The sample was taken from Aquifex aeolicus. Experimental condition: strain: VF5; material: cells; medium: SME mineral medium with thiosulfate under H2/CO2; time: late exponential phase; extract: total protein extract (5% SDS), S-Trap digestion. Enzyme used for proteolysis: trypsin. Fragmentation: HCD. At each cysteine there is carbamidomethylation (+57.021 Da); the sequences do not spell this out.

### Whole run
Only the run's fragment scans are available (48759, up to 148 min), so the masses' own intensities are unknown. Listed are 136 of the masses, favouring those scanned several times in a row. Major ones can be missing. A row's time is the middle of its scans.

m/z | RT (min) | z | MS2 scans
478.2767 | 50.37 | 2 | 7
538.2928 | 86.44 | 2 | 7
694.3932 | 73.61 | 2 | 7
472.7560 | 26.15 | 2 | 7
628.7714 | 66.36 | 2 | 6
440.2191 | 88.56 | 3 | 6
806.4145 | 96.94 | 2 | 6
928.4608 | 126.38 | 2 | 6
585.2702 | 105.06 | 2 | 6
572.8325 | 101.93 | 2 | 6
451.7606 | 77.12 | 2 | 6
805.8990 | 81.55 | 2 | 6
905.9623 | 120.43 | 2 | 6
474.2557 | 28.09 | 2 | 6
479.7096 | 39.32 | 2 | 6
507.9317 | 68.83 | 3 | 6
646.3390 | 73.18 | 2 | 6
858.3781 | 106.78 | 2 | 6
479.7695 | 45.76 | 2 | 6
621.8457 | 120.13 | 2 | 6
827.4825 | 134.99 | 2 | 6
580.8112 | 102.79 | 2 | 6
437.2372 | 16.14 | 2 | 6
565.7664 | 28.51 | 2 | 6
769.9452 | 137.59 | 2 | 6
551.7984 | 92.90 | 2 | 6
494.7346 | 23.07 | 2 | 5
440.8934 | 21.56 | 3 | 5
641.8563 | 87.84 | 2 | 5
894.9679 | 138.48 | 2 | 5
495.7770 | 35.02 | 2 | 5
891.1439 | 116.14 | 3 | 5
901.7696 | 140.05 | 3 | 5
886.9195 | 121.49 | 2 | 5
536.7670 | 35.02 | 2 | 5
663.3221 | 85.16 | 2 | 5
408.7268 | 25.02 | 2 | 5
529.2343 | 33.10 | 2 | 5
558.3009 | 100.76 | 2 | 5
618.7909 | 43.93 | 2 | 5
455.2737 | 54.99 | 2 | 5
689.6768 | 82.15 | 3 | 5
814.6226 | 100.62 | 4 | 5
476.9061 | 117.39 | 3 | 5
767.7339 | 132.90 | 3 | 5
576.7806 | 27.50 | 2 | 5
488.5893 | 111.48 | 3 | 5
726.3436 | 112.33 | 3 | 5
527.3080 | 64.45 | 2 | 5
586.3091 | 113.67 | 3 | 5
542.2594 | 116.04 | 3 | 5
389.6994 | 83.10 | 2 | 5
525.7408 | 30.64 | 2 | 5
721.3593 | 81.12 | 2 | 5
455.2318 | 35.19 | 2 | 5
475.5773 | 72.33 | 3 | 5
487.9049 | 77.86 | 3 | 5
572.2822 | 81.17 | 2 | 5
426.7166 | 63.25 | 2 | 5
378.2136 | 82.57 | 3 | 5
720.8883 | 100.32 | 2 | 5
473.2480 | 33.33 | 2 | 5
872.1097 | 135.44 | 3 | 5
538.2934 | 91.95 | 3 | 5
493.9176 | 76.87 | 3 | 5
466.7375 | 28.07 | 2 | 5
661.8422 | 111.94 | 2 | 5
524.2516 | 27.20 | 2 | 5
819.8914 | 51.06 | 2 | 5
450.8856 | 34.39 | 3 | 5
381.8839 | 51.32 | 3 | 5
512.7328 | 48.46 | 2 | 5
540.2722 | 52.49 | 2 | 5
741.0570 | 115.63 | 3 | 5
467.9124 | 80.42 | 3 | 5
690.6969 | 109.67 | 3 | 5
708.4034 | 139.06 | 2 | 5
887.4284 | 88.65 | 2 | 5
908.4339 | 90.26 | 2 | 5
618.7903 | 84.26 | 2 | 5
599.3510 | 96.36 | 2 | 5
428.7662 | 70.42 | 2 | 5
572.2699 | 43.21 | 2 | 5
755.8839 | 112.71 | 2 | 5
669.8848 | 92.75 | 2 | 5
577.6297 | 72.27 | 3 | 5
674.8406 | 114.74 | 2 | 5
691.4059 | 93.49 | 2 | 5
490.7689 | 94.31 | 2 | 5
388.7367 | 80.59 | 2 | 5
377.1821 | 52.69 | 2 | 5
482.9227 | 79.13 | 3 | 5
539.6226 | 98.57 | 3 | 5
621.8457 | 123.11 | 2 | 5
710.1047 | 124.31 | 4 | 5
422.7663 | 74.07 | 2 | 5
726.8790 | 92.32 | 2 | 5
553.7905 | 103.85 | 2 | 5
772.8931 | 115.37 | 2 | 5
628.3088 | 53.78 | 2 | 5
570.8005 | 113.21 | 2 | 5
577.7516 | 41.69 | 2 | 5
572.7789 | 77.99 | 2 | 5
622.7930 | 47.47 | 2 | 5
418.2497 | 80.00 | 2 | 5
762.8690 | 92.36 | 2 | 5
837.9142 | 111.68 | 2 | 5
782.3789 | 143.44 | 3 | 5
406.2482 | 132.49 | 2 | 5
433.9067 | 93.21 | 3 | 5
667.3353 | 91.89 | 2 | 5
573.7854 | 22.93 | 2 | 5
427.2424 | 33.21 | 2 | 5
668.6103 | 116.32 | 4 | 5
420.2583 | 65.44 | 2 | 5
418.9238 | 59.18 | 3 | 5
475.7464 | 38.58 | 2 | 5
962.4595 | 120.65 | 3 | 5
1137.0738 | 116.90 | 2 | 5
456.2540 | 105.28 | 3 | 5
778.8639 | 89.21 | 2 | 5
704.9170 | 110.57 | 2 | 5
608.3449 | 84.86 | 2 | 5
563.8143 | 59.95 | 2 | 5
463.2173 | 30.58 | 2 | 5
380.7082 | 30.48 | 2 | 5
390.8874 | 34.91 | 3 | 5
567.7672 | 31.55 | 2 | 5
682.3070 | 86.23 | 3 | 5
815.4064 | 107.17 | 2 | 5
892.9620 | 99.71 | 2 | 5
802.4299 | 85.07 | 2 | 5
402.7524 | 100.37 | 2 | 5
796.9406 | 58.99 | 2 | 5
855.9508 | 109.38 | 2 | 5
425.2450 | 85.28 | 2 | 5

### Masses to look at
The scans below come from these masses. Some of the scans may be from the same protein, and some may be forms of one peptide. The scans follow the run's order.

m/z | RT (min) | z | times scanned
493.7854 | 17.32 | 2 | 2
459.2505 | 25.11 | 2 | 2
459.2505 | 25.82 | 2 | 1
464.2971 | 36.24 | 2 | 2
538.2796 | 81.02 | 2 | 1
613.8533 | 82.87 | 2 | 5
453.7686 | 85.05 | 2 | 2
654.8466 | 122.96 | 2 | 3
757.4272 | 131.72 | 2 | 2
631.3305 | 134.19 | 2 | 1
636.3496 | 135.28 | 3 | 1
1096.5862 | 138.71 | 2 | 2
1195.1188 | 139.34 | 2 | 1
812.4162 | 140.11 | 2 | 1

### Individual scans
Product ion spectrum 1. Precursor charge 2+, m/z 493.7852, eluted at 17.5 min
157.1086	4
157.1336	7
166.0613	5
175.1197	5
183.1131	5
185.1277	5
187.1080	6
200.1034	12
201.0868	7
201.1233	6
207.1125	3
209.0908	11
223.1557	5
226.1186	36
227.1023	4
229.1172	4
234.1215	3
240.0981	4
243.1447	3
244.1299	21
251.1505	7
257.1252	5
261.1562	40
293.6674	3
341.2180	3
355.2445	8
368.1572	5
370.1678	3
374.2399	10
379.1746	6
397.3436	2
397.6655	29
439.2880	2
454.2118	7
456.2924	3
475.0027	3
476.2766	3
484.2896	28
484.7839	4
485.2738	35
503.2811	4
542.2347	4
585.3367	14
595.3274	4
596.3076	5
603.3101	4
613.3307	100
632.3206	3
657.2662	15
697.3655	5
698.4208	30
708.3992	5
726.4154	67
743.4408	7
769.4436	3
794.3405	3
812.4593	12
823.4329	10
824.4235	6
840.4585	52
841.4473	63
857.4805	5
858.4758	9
Likeliest peptide: RVVEELNK
Assignment confidence: secure
Ions assigned: 261.1562 (y2); 374.2399 (y3); 503.2811 (y4); 632.3206 (y5); 355.2445 (b3); 484.2896 (b4); 613.3307 (b5); 726.4154 (b6); 840.4585 (b7); 243.1447 (y2-H2O); 244.1299 (y2-NH3); 812.4593 (y7-H2O); 596.3076 (b5-NH3); 708.3992 (b6-H2O); 823.4329 (b7-NH3); 456.2924 (a4); 585.3367 (a5); 698.4208 (a6); 484.7839 (prec-H2O++); 485.2738 (prec-NH3++); 201.1233 (int(VE-CO)); 229.1172 (int(VE))

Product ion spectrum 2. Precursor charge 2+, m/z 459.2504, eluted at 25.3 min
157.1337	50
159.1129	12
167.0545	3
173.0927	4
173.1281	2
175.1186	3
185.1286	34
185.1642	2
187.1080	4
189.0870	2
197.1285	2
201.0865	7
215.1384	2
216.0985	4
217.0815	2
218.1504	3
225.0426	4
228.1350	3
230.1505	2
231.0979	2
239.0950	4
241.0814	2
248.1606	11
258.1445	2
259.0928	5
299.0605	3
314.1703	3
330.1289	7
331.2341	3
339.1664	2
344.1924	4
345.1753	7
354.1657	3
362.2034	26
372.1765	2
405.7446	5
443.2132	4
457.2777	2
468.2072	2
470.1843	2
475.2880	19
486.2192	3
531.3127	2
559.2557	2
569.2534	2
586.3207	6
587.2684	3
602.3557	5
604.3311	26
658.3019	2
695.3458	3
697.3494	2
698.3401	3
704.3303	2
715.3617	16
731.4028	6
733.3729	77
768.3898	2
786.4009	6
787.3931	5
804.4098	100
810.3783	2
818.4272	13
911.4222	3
Likeliest peptide: IAEEINTK
Assignment confidence: secure
Ions assigned: 248.1606 (y2); 362.2034 (y3); 475.2880 (y4); 604.3311 (y5); 733.3729 (y6); 804.4098 (y7); 185.1286 (b2); 314.1703 (b3); 443.2132 (b4); 230.1505 (y2-H2O); 344.1924 (y3-H2O); 345.1753 (y3-NH3); 457.2777 (y4-H2O); 586.3207 (y5-H2O); 715.3617 (y6-H2O); 786.4009 (y7-H2O); 157.1337 (a2); 173.0927 (int(AE-CO)); 201.0865 (int(AE)); 216.0985 (int(NT)); 228.1350 (int(IN)); 231.0979 (int(EE-CO)); 241.0814 (int(EE-H2O)); 259.0928 (int(EE)); 330.1289 (int(AEE)); 354.1657 (int(EEI-H2O)); 372.1765 (int(EEI)); 486.2192 (int(EEIN))

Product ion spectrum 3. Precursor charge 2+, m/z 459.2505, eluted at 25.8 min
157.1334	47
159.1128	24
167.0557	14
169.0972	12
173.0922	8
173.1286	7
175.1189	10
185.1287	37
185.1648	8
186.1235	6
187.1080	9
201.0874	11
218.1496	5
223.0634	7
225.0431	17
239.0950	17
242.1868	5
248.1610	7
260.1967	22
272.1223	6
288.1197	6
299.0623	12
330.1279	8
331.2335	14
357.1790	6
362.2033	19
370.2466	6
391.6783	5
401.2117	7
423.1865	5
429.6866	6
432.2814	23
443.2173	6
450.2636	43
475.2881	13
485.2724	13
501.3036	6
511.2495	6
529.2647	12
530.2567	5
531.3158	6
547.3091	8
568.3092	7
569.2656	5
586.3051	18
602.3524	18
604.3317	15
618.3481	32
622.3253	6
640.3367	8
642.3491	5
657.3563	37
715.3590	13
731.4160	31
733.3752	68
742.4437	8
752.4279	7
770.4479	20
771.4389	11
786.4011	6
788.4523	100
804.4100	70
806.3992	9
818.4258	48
The same precursor as scan 2. Shared peaks include that scan's b2, b4, y2, y3, y4, y5, y6 and y7.
Likeliest peptide: IAEEINTK
Assignment confidence: secure
Ions assigned: 248.1610 (y2); 362.2033 (y3); 475.2881 (y4); 604.3317 (y5); 733.3752 (y6); 804.4100 (y7); 185.1287 (b2); 443.2173 (b4); 715.3590 (y6-H2O); 786.4011 (y7-H2O); 157.1334 (a2); 330.1279 (int(AEE)); 357.1790 (int(EIN))
Looks chimeric with: KGLADTALK (2+, m/z 458.78): 186.1235 (b2); 260.1967 (y2); 331.2335 (y3); 370.2466 (b4); 432.2814 (y4); 485.2724 (b5); 547.3091 (y5); 618.3481 (y6); 657.3563 (b7); 788.4523 (y8)

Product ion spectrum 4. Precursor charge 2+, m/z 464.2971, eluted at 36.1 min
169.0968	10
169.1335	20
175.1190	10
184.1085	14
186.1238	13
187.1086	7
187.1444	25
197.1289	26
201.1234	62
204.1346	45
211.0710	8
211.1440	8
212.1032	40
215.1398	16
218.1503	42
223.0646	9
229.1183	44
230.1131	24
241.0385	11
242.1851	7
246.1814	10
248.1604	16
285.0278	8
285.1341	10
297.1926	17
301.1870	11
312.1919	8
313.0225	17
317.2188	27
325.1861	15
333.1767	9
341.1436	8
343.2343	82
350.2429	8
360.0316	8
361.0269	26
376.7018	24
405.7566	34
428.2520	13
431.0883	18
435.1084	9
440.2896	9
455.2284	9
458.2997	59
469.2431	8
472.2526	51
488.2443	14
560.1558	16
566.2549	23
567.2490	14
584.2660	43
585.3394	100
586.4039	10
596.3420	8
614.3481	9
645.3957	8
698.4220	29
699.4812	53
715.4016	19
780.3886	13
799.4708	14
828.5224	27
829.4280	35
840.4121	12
Likeliest peptide: VELKPLTK
Assignment confidence: secure
Ions assigned: 248.1604 (y2); 458.2997 (y4); 586.4039 (y5); 699.4812 (y6); 350.2429 (y6++); 828.5224 (y7); 229.1183 (b2); 343.2343 (y3-H2O); 440.2896 (y4-H2O); 405.7566 (y7-H2O++); 201.1234 (a2); 312.1919 (int(PLT))

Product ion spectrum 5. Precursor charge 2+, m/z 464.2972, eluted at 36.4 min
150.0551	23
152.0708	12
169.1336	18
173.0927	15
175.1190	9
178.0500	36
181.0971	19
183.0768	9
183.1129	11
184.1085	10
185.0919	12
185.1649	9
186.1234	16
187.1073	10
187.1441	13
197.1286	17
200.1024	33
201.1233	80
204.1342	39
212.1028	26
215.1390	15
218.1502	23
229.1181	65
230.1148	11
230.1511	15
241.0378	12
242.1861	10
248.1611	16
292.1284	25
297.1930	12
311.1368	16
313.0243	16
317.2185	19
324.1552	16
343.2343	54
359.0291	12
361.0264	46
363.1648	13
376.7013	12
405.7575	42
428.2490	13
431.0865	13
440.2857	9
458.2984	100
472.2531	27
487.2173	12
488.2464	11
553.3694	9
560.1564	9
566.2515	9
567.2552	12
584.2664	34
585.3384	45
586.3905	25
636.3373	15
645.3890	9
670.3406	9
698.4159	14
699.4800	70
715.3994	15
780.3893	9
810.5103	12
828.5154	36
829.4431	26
Same precursor as scan 4 and at about the same time. Recurring here: scan 4's b2, y2, y4, y5, y6 and y7.
Likeliest peptide: VELKPLTK
Assignment confidence: secure
Ions assigned: 248.1611 (y2); 458.2984 (y4); 586.3905 (y5); 699.4800 (y6); 828.5154 (y7); 229.1181 (b2); 230.1511 (y2-H2O); 343.2343 (y3-H2O); 440.2857 (y4-H2O); 810.5103 (y7-H2O); 405.7575 (y7-H2O++); 201.1233 (a2)

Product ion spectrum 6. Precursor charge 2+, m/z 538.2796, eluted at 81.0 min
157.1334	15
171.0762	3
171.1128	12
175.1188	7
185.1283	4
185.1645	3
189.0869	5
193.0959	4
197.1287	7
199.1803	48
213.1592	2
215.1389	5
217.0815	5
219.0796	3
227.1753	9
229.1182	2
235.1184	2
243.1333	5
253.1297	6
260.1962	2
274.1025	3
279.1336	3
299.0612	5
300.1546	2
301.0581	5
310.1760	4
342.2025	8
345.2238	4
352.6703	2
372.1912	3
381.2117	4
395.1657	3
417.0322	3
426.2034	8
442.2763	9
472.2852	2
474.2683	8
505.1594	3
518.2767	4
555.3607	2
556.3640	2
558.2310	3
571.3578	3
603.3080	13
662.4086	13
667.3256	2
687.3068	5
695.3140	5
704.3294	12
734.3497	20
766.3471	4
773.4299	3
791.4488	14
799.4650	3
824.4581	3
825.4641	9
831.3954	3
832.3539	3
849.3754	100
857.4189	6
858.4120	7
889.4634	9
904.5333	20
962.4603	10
Likeliest peptide: LIDMEEVAR
Assignment confidence: probable
Ions assigned: 175.1188 (y1); 345.2238 (y3); 474.2683 (y4); 603.3080 (y5); 734.3497 (y6); 849.3754 (y7); 962.4603 (y8); 227.1753 (b2); 342.2025 (b3); 832.3539 (y7-NH3); 199.1803 (a2); 171.1128 (int(VA)); 229.1182 (int(ID)); 300.1546 (int(EVA)); 505.1594 (int(DMEE))

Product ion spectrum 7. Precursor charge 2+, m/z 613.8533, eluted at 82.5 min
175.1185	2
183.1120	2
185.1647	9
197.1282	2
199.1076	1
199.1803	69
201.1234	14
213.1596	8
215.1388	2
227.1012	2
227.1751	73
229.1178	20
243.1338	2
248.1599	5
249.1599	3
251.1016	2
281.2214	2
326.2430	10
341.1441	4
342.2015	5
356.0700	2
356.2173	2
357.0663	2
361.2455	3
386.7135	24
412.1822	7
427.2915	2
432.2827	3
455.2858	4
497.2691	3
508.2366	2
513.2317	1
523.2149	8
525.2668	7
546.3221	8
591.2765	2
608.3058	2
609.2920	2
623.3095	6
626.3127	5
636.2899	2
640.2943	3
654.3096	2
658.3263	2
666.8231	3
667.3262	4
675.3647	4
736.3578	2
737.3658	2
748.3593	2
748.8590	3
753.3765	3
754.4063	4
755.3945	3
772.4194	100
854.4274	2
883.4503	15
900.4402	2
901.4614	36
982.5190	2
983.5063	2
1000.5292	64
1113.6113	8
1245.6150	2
Likeliest peptide: ILVEPENALTK
Assignment confidence: secure
Ions assigned: 248.1599 (y2); 361.2455 (y3); 432.2827 (y4); 546.3221 (y5); 675.3647 (y6); 772.4194 (y7); 386.7135 (y7++); 901.4614 (y8); 1000.5292 (y9); 1113.6113 (y10); 227.1751 (b2); 326.2430 (b3); 455.2858 (b4); 754.4063 (y7-H2O); 755.3945 (y7-NH3); 883.4503 (y8-H2O); 982.5190 (y9-H2O); 983.5063 (y9-NH3); 199.1803 (a2); 427.2915 (a4); 185.1647 (int(LV-CO)); 197.1282 (int(LT-H2O)); 199.1076 (int(EP-CO)); 201.1234 (int(VE-CO)); 213.1596 (int(LV)); 215.1388 (int(LT)); 227.1012 (int(EP)); 229.1178 (int(VE)); 341.1441 (int(PEN)); 342.2015 (int(LVE)); 412.1822 (int(PENA)); 525.2668 (int(PENAL)); 626.3127 (int(PENALT))

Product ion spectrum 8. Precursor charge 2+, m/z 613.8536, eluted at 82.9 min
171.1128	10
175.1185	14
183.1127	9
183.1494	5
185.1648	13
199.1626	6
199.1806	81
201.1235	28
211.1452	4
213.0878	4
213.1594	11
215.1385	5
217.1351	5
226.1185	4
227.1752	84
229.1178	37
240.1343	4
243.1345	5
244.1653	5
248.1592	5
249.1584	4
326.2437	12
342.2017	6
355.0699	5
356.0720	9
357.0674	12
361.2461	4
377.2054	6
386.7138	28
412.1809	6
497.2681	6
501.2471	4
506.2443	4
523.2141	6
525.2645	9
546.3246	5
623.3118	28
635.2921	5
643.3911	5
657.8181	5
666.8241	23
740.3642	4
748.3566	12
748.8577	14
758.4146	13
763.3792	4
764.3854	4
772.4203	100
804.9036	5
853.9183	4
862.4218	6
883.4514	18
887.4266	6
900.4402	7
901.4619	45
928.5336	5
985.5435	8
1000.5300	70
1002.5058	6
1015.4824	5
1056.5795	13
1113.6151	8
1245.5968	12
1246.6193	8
Same precursor as scan 7 and at about the same time. Shared peaks include that scan's y2, y3, y5, y7, y7++, y8, y9 and y10.
Likeliest peptide: ILVEPENALTK
Assignment confidence: secure
Ions assigned: 248.1592 (y2); 361.2461 (y3); 546.3246 (y5); 772.4203 (y7); 386.7138 (y7++); 901.4619 (y8); 1000.5300 (y9); 1113.6151 (y10); 227.1752 (b2); 326.2437 (b3); 883.4514 (y8-H2O); 199.1806 (a2); 185.1648 (int(LV-CO)); 201.1235 (int(VE-CO)); 213.1594 (int(LV)); 215.1385 (int(LT)); 229.1178 (int(VE)); 342.2017 (int(LVE)); 412.1809 (int(PENA)); 525.2645 (int(PENAL))

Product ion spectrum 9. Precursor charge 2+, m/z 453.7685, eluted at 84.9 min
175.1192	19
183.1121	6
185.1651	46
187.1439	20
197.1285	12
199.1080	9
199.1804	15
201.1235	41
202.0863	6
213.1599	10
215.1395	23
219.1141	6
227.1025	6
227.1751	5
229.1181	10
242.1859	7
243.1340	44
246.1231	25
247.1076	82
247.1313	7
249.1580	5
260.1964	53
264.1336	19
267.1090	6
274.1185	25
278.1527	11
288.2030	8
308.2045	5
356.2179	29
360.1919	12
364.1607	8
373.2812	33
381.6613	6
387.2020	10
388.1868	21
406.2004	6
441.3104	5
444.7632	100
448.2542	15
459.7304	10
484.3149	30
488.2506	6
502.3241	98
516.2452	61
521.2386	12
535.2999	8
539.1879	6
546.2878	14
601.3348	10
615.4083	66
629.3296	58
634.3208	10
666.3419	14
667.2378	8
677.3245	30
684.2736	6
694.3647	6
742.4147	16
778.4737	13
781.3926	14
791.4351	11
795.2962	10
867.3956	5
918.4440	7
Likeliest peptide: QYIELLK
Assignment confidence: secure
Ions assigned: 260.1964 (y2); 373.2812 (y3); 502.3241 (y4); 615.4083 (y5); 308.2045 (y5++); 778.4737 (y6); 242.1859 (y2-H2O); 484.3149 (y4-H2O); 274.1185 (b2-H2O); 387.2020 (b3-H2O); 388.1868 (b3-NH3); 516.2452 (b4-H2O); 629.3296 (b5-H2O); 742.4147 (b6-H2O); 264.1336 (a2); 444.7632 (prec-H2O++); 199.1804 (int(LL-CO)); 215.1395 (int(IE-CO)); 227.1751 (int(LL)); 243.1340 (int(IE)); 356.2179 (int(IEL)); 406.2004 (int(YIE))

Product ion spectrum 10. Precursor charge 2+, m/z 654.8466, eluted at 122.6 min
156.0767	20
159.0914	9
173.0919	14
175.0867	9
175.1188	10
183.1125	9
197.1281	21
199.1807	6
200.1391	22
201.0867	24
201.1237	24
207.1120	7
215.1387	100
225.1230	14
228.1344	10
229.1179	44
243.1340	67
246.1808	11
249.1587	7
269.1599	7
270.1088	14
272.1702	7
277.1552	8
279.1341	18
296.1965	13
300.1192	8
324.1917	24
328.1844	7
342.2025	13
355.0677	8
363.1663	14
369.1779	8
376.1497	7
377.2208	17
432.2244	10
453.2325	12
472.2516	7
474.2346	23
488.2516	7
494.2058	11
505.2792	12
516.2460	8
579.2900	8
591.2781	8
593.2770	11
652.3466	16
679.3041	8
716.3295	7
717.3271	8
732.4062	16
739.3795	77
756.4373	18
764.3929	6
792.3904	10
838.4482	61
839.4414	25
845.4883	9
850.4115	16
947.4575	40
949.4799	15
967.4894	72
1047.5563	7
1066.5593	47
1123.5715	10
Likeliest peptide: ELVEVSFQMVK
Assignment confidence: secure
Ions assigned: 246.1808 (y2); 377.2208 (y3); 505.2792 (y4); 652.3466 (y5); 739.3795 (y6); 838.4482 (y7); 967.4894 (y8); 1066.5593 (y9); 243.1340 (b2); 342.2025 (b3); 488.2516 (y4-NH3); 949.4799 (y8-H2O); 225.1230 (b2-H2O); 324.1917 (b3-H2O); 453.2325 (b4-H2O); 215.1387 (a2); 201.1237 (int(VE-CO)); 229.1179 (int(VE)); 328.1844 (int(VEV)); 363.1663 (int(SFQ)); 494.2058 (int(SFQM))

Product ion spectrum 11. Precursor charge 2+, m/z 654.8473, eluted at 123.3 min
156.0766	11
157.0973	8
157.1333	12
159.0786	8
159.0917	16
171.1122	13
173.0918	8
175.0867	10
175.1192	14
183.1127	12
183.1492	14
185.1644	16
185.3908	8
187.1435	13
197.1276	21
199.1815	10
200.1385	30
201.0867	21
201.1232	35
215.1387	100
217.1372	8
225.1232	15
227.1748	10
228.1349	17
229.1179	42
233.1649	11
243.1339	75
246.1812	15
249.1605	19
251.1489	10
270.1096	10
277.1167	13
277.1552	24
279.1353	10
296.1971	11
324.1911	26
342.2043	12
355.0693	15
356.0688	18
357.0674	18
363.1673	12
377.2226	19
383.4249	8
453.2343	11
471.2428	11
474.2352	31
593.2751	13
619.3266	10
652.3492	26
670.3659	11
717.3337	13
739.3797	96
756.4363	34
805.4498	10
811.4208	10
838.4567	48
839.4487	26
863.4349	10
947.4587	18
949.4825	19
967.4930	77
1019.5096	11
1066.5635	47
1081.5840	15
Same precursor as scan 10. Recurring here: scan 10's b3, y2, y3, y5, y6, y7, y8 and y9.
Likeliest peptide: ELVEVSFQMVK
Assignment confidence: secure
Ions assigned: 246.1812 (y2); 377.2226 (y3); 652.3492 (y5); 739.3797 (y6); 838.4567 (y7); 967.4930 (y8); 1066.5635 (y9); 243.1339 (b2); 342.2043 (b3); 471.2428 (b4); 949.4825 (y8-H2O); 225.1232 (b2-H2O); 324.1911 (b3-H2O); 453.2343 (b4-H2O); 215.1387 (a2); 201.1232 (int(VE-CO)); 229.1179 (int(VE)); 363.1673 (int(SFQ))

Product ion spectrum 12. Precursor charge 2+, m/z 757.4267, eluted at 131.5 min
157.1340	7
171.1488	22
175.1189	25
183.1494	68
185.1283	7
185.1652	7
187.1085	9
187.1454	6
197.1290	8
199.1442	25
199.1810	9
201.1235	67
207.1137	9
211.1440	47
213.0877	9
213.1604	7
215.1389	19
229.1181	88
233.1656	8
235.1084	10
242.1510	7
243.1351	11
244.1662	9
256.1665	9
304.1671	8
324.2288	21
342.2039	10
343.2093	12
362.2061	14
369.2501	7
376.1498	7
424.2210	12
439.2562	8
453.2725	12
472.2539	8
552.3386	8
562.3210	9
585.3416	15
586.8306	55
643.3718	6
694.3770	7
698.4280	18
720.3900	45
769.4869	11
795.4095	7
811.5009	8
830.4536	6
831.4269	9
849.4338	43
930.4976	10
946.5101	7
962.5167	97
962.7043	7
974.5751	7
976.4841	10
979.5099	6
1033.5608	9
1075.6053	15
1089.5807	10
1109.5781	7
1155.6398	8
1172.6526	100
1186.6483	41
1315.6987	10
Likeliest peptide: DLLPILEGTTVNTK
Assignment confidence: secure
Ions assigned: 362.2061 (y3); 562.3210 (y5); 720.3900 (y7); 849.4338 (y8); 962.5167 (y9); 1075.6053 (y10); 1172.6526 (y11); 586.8306 (y11++); 643.3718 (y12++); 229.1181 (b2); 342.2039 (b3); 439.2562 (b4); 552.3386 (b5); 831.4269 (y8-H2O); 201.1235 (a2); 183.1494 (int(LP-CO)); 211.1440 (int(LP)); 215.1389 (int(LE-CO)); 243.1351 (int(LE)); 324.2288 (int(LLP)); 453.2725 (int(PILE))

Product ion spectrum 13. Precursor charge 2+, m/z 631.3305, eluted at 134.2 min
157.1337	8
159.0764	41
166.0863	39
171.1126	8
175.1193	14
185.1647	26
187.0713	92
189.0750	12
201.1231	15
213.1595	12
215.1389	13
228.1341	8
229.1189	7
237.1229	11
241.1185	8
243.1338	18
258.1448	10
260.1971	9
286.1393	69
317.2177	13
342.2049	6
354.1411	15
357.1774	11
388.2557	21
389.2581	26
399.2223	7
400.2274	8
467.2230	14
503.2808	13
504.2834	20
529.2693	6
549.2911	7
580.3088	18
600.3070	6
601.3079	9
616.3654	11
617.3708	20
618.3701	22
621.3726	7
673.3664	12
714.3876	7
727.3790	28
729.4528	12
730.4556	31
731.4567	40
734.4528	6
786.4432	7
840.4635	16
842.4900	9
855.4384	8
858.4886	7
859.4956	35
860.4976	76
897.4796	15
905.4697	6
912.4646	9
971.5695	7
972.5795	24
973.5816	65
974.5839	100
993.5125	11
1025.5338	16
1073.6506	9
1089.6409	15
Likeliest peptide: TDHILFIGAGAF
Assignment confidence: probable
Ions assigned: 166.0863 (y1); 237.1229 (y2); 354.1411 (b3); 467.2230 (b4); 580.3088 (b5); 727.3790 (b6); 840.4635 (b7); 897.4796 (b8); 1025.5338 (b10)

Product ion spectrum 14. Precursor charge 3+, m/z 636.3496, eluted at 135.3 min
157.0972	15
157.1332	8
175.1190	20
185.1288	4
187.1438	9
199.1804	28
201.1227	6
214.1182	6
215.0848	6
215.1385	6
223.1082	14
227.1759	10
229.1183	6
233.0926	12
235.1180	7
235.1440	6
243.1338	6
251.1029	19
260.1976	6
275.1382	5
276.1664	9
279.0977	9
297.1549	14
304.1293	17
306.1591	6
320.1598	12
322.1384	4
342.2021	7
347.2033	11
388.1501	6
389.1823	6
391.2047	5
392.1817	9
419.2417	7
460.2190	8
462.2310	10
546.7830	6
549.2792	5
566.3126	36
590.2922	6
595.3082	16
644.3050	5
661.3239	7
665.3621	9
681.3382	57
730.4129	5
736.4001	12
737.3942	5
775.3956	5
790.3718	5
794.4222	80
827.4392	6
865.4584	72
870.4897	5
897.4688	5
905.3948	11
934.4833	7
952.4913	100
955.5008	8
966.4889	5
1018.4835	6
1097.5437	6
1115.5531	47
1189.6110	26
Likeliest peptide: LLDYLVPHQFTSFGIR via the M+1 peak
Assignment confidence: probable
Ions assigned: 175.1190 (y1); 827.4392 (y7); 955.5008 (y8); 546.7830 (y9++); 1189.6110 (y10); 595.3082 (y10++); 227.1759 (b2); 342.2021 (b3); 199.1804 (a2)

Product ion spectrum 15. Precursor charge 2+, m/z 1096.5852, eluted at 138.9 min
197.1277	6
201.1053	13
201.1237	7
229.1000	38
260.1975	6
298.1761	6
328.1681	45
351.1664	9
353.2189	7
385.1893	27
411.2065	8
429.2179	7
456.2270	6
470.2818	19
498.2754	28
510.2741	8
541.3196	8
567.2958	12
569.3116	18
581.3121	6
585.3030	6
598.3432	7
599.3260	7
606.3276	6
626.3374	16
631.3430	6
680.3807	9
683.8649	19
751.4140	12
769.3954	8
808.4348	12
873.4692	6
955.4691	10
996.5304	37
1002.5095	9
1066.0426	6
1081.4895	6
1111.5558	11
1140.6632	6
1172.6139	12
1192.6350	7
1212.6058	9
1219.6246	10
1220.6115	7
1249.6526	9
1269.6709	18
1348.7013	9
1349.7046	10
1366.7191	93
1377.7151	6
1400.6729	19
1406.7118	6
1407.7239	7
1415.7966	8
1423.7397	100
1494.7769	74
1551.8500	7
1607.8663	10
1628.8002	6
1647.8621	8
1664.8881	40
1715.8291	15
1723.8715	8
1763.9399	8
Likeliest peptide: TVPMVGIAGPPGLEELENQIK
Assignment confidence: secure
Ions assigned: 260.1975 (y2); 631.3430 (y5); 873.4692 (y7); 1002.5095 (y8); 1172.6139 (y10); 1269.6709 (y11); 1366.7191 (y12); 683.8649 (y12++); 1423.7397 (y13); 1494.7769 (y14); 1607.8663 (y15); 1664.8881 (y16); 1763.9399 (y17); 996.5304 (y19++); 201.1237 (b2); 298.1761 (b3); 429.2179 (b4); 585.3030 (b6); 626.3374 (y11-H2O++); 1348.7013 (y12-H2O); 1349.7046 (y12-NH3); 1406.7118 (y13-NH3); 1647.8621 (y16-NH3); 411.2065 (b4-H2O); 510.2741 (b5-H2O); 567.2958 (b6-H2O); 680.3807 (b7-H2O); 751.4140 (b8-H2O); 808.4348 (b9-H2O); 197.1277 (int(VP)); 201.1053 (int(PM-CO)); 229.1000 (int(PM)); 328.1681 (int(VPM)); 385.1893 (int(PMVG)); 498.2754 (int(PMVGI)); 569.3116 (int(PMVGIA)); 1407.7239 (y13-NH3 isotope)

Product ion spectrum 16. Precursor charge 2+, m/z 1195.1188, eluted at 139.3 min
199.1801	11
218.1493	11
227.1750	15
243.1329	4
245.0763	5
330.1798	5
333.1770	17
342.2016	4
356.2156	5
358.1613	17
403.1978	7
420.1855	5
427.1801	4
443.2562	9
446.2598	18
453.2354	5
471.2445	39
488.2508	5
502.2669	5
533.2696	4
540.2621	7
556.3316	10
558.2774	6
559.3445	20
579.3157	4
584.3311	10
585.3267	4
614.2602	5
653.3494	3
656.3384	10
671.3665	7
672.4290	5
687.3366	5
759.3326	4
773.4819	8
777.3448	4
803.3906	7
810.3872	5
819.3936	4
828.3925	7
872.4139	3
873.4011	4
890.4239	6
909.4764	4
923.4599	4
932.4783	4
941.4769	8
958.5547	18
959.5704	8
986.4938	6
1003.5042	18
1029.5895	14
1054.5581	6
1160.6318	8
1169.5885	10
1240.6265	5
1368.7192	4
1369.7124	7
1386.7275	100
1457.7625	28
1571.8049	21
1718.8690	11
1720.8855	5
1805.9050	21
Likeliest peptide: LLEDISFNAPEMAGQTIIIDAK
Assignment confidence: secure
Ions assigned: 218.1493 (y2); 333.1770 (y3); 446.2598 (y4); 559.3445 (y5); 672.4290 (y6); 773.4819 (y7); 958.5547 (y9); 1029.5895 (y10); 1160.6318 (y11); 1386.7275 (y13); 1457.7625 (y14); 1571.8049 (y15); 1718.8690 (y16); 1805.9050 (y17); 227.1750 (b2); 356.2156 (b3); 471.2445 (b4); 584.3311 (b5); 671.3665 (b6); 932.4783 (b8); 1003.5042 (b9); 1368.7192 (y13-H2O); 1369.7124 (y13-NH3); 453.2354 (b4-H2O); 653.3494 (b6-H2O); 199.1801 (a2); 556.3316 (a5); 243.1329 (int(LE)); 245.0763 (int(ED)); 342.2016 (int(IID)); 358.1613 (int(LED)); 420.1855 (int(SFNA)); 614.2602 (int(PEMAGQ))

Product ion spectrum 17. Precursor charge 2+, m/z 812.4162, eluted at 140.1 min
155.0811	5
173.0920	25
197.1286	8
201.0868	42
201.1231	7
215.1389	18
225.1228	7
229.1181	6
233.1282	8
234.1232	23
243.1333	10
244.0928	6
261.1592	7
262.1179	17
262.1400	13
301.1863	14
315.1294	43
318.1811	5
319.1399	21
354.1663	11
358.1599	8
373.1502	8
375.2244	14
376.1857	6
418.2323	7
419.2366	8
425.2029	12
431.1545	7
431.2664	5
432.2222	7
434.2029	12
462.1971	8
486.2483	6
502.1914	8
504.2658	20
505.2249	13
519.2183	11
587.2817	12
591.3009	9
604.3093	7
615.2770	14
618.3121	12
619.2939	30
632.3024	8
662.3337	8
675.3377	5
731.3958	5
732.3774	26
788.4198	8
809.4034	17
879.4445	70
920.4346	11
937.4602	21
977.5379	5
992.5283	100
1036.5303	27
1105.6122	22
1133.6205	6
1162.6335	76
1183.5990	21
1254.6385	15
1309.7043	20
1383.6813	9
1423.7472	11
Likeliest peptide: AENFGIIFIDEIDK
Assignment confidence: secure
Ions assigned: 262.1400 (y2); 375.2244 (y3); 504.2658 (y4); 619.2939 (y5); 732.3774 (y6); 879.4445 (y7); 992.5283 (y8); 1105.6122 (y9); 1162.6335 (y10); 1309.7043 (y11); 1423.7472 (y12); 201.0868 (b2); 315.1294 (b3); 462.1971 (b4); 519.2183 (b5); 632.3024 (b6); 502.1914 (b5-NH3); 615.2770 (b6-NH3); 173.0920 (a2); 434.2029 (a4); 604.3093 (a6); 201.1231 (int(ID-CO)); 215.1389 (int(EI-CO)); 225.1228 (int(EI-H2O)); 229.1181 (int(ID)); 234.1232 (int(NF-CO)); 243.1333 (int(EI)); 244.0928 (int(EN)); 261.1592 (int(IF)); 262.1179 (int(NF)); 318.1811 (int(FGI)); 319.1399 (int(NFG)); 358.1599 (int(IDE)); 376.1857 (int(FID)); 431.2664 (int(FGII)); 432.2222 (int(NFGI)); 505.2249 (int(FIDE))

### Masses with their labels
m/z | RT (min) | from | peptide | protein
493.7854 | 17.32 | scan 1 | RVVEELNK | hslU
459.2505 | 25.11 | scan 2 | IAEEINTK | hslU
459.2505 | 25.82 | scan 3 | IAEEINTK | hslU
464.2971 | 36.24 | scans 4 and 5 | VELKPLTK | hslU
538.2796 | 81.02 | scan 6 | LIDMEEVAR | hslU
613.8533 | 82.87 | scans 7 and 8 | ILVEPENALTK | hslU
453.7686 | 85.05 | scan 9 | QYIELLK | hslU
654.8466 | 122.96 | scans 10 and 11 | ELVEVSFQMVK | hslU
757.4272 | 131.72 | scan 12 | DLLPILEGTTVNTK | hslU
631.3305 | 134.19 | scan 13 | TDHILFIGAGAF | hslU
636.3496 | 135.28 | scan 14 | LLDYLVPHQFTSFGIR via the M+1 peak | hslU
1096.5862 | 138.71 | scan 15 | TVPMVGIAGPPGLEELENQIK | hslU
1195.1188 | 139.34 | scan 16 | LLEDISFNAPEMAGQTIIIDAK | hslU
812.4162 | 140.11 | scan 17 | AENFGIIFIDEIDK | hslU

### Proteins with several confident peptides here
- Scans 1, 2, 3, 4, 5, 6, 7, 8, 9, 10, 11, 12, 13, 14, 15, 16 and 17: 13 peptides of ATP-dependent protease ATPase subunit HslU (hslU, O66574). These scans cover residues 17-24, 111-121, 140-155, 188-208, 240-248, 254-267, 287-300, 306-317, 337-344, 350-367, 386-393 and 409-430 of its 450 residues.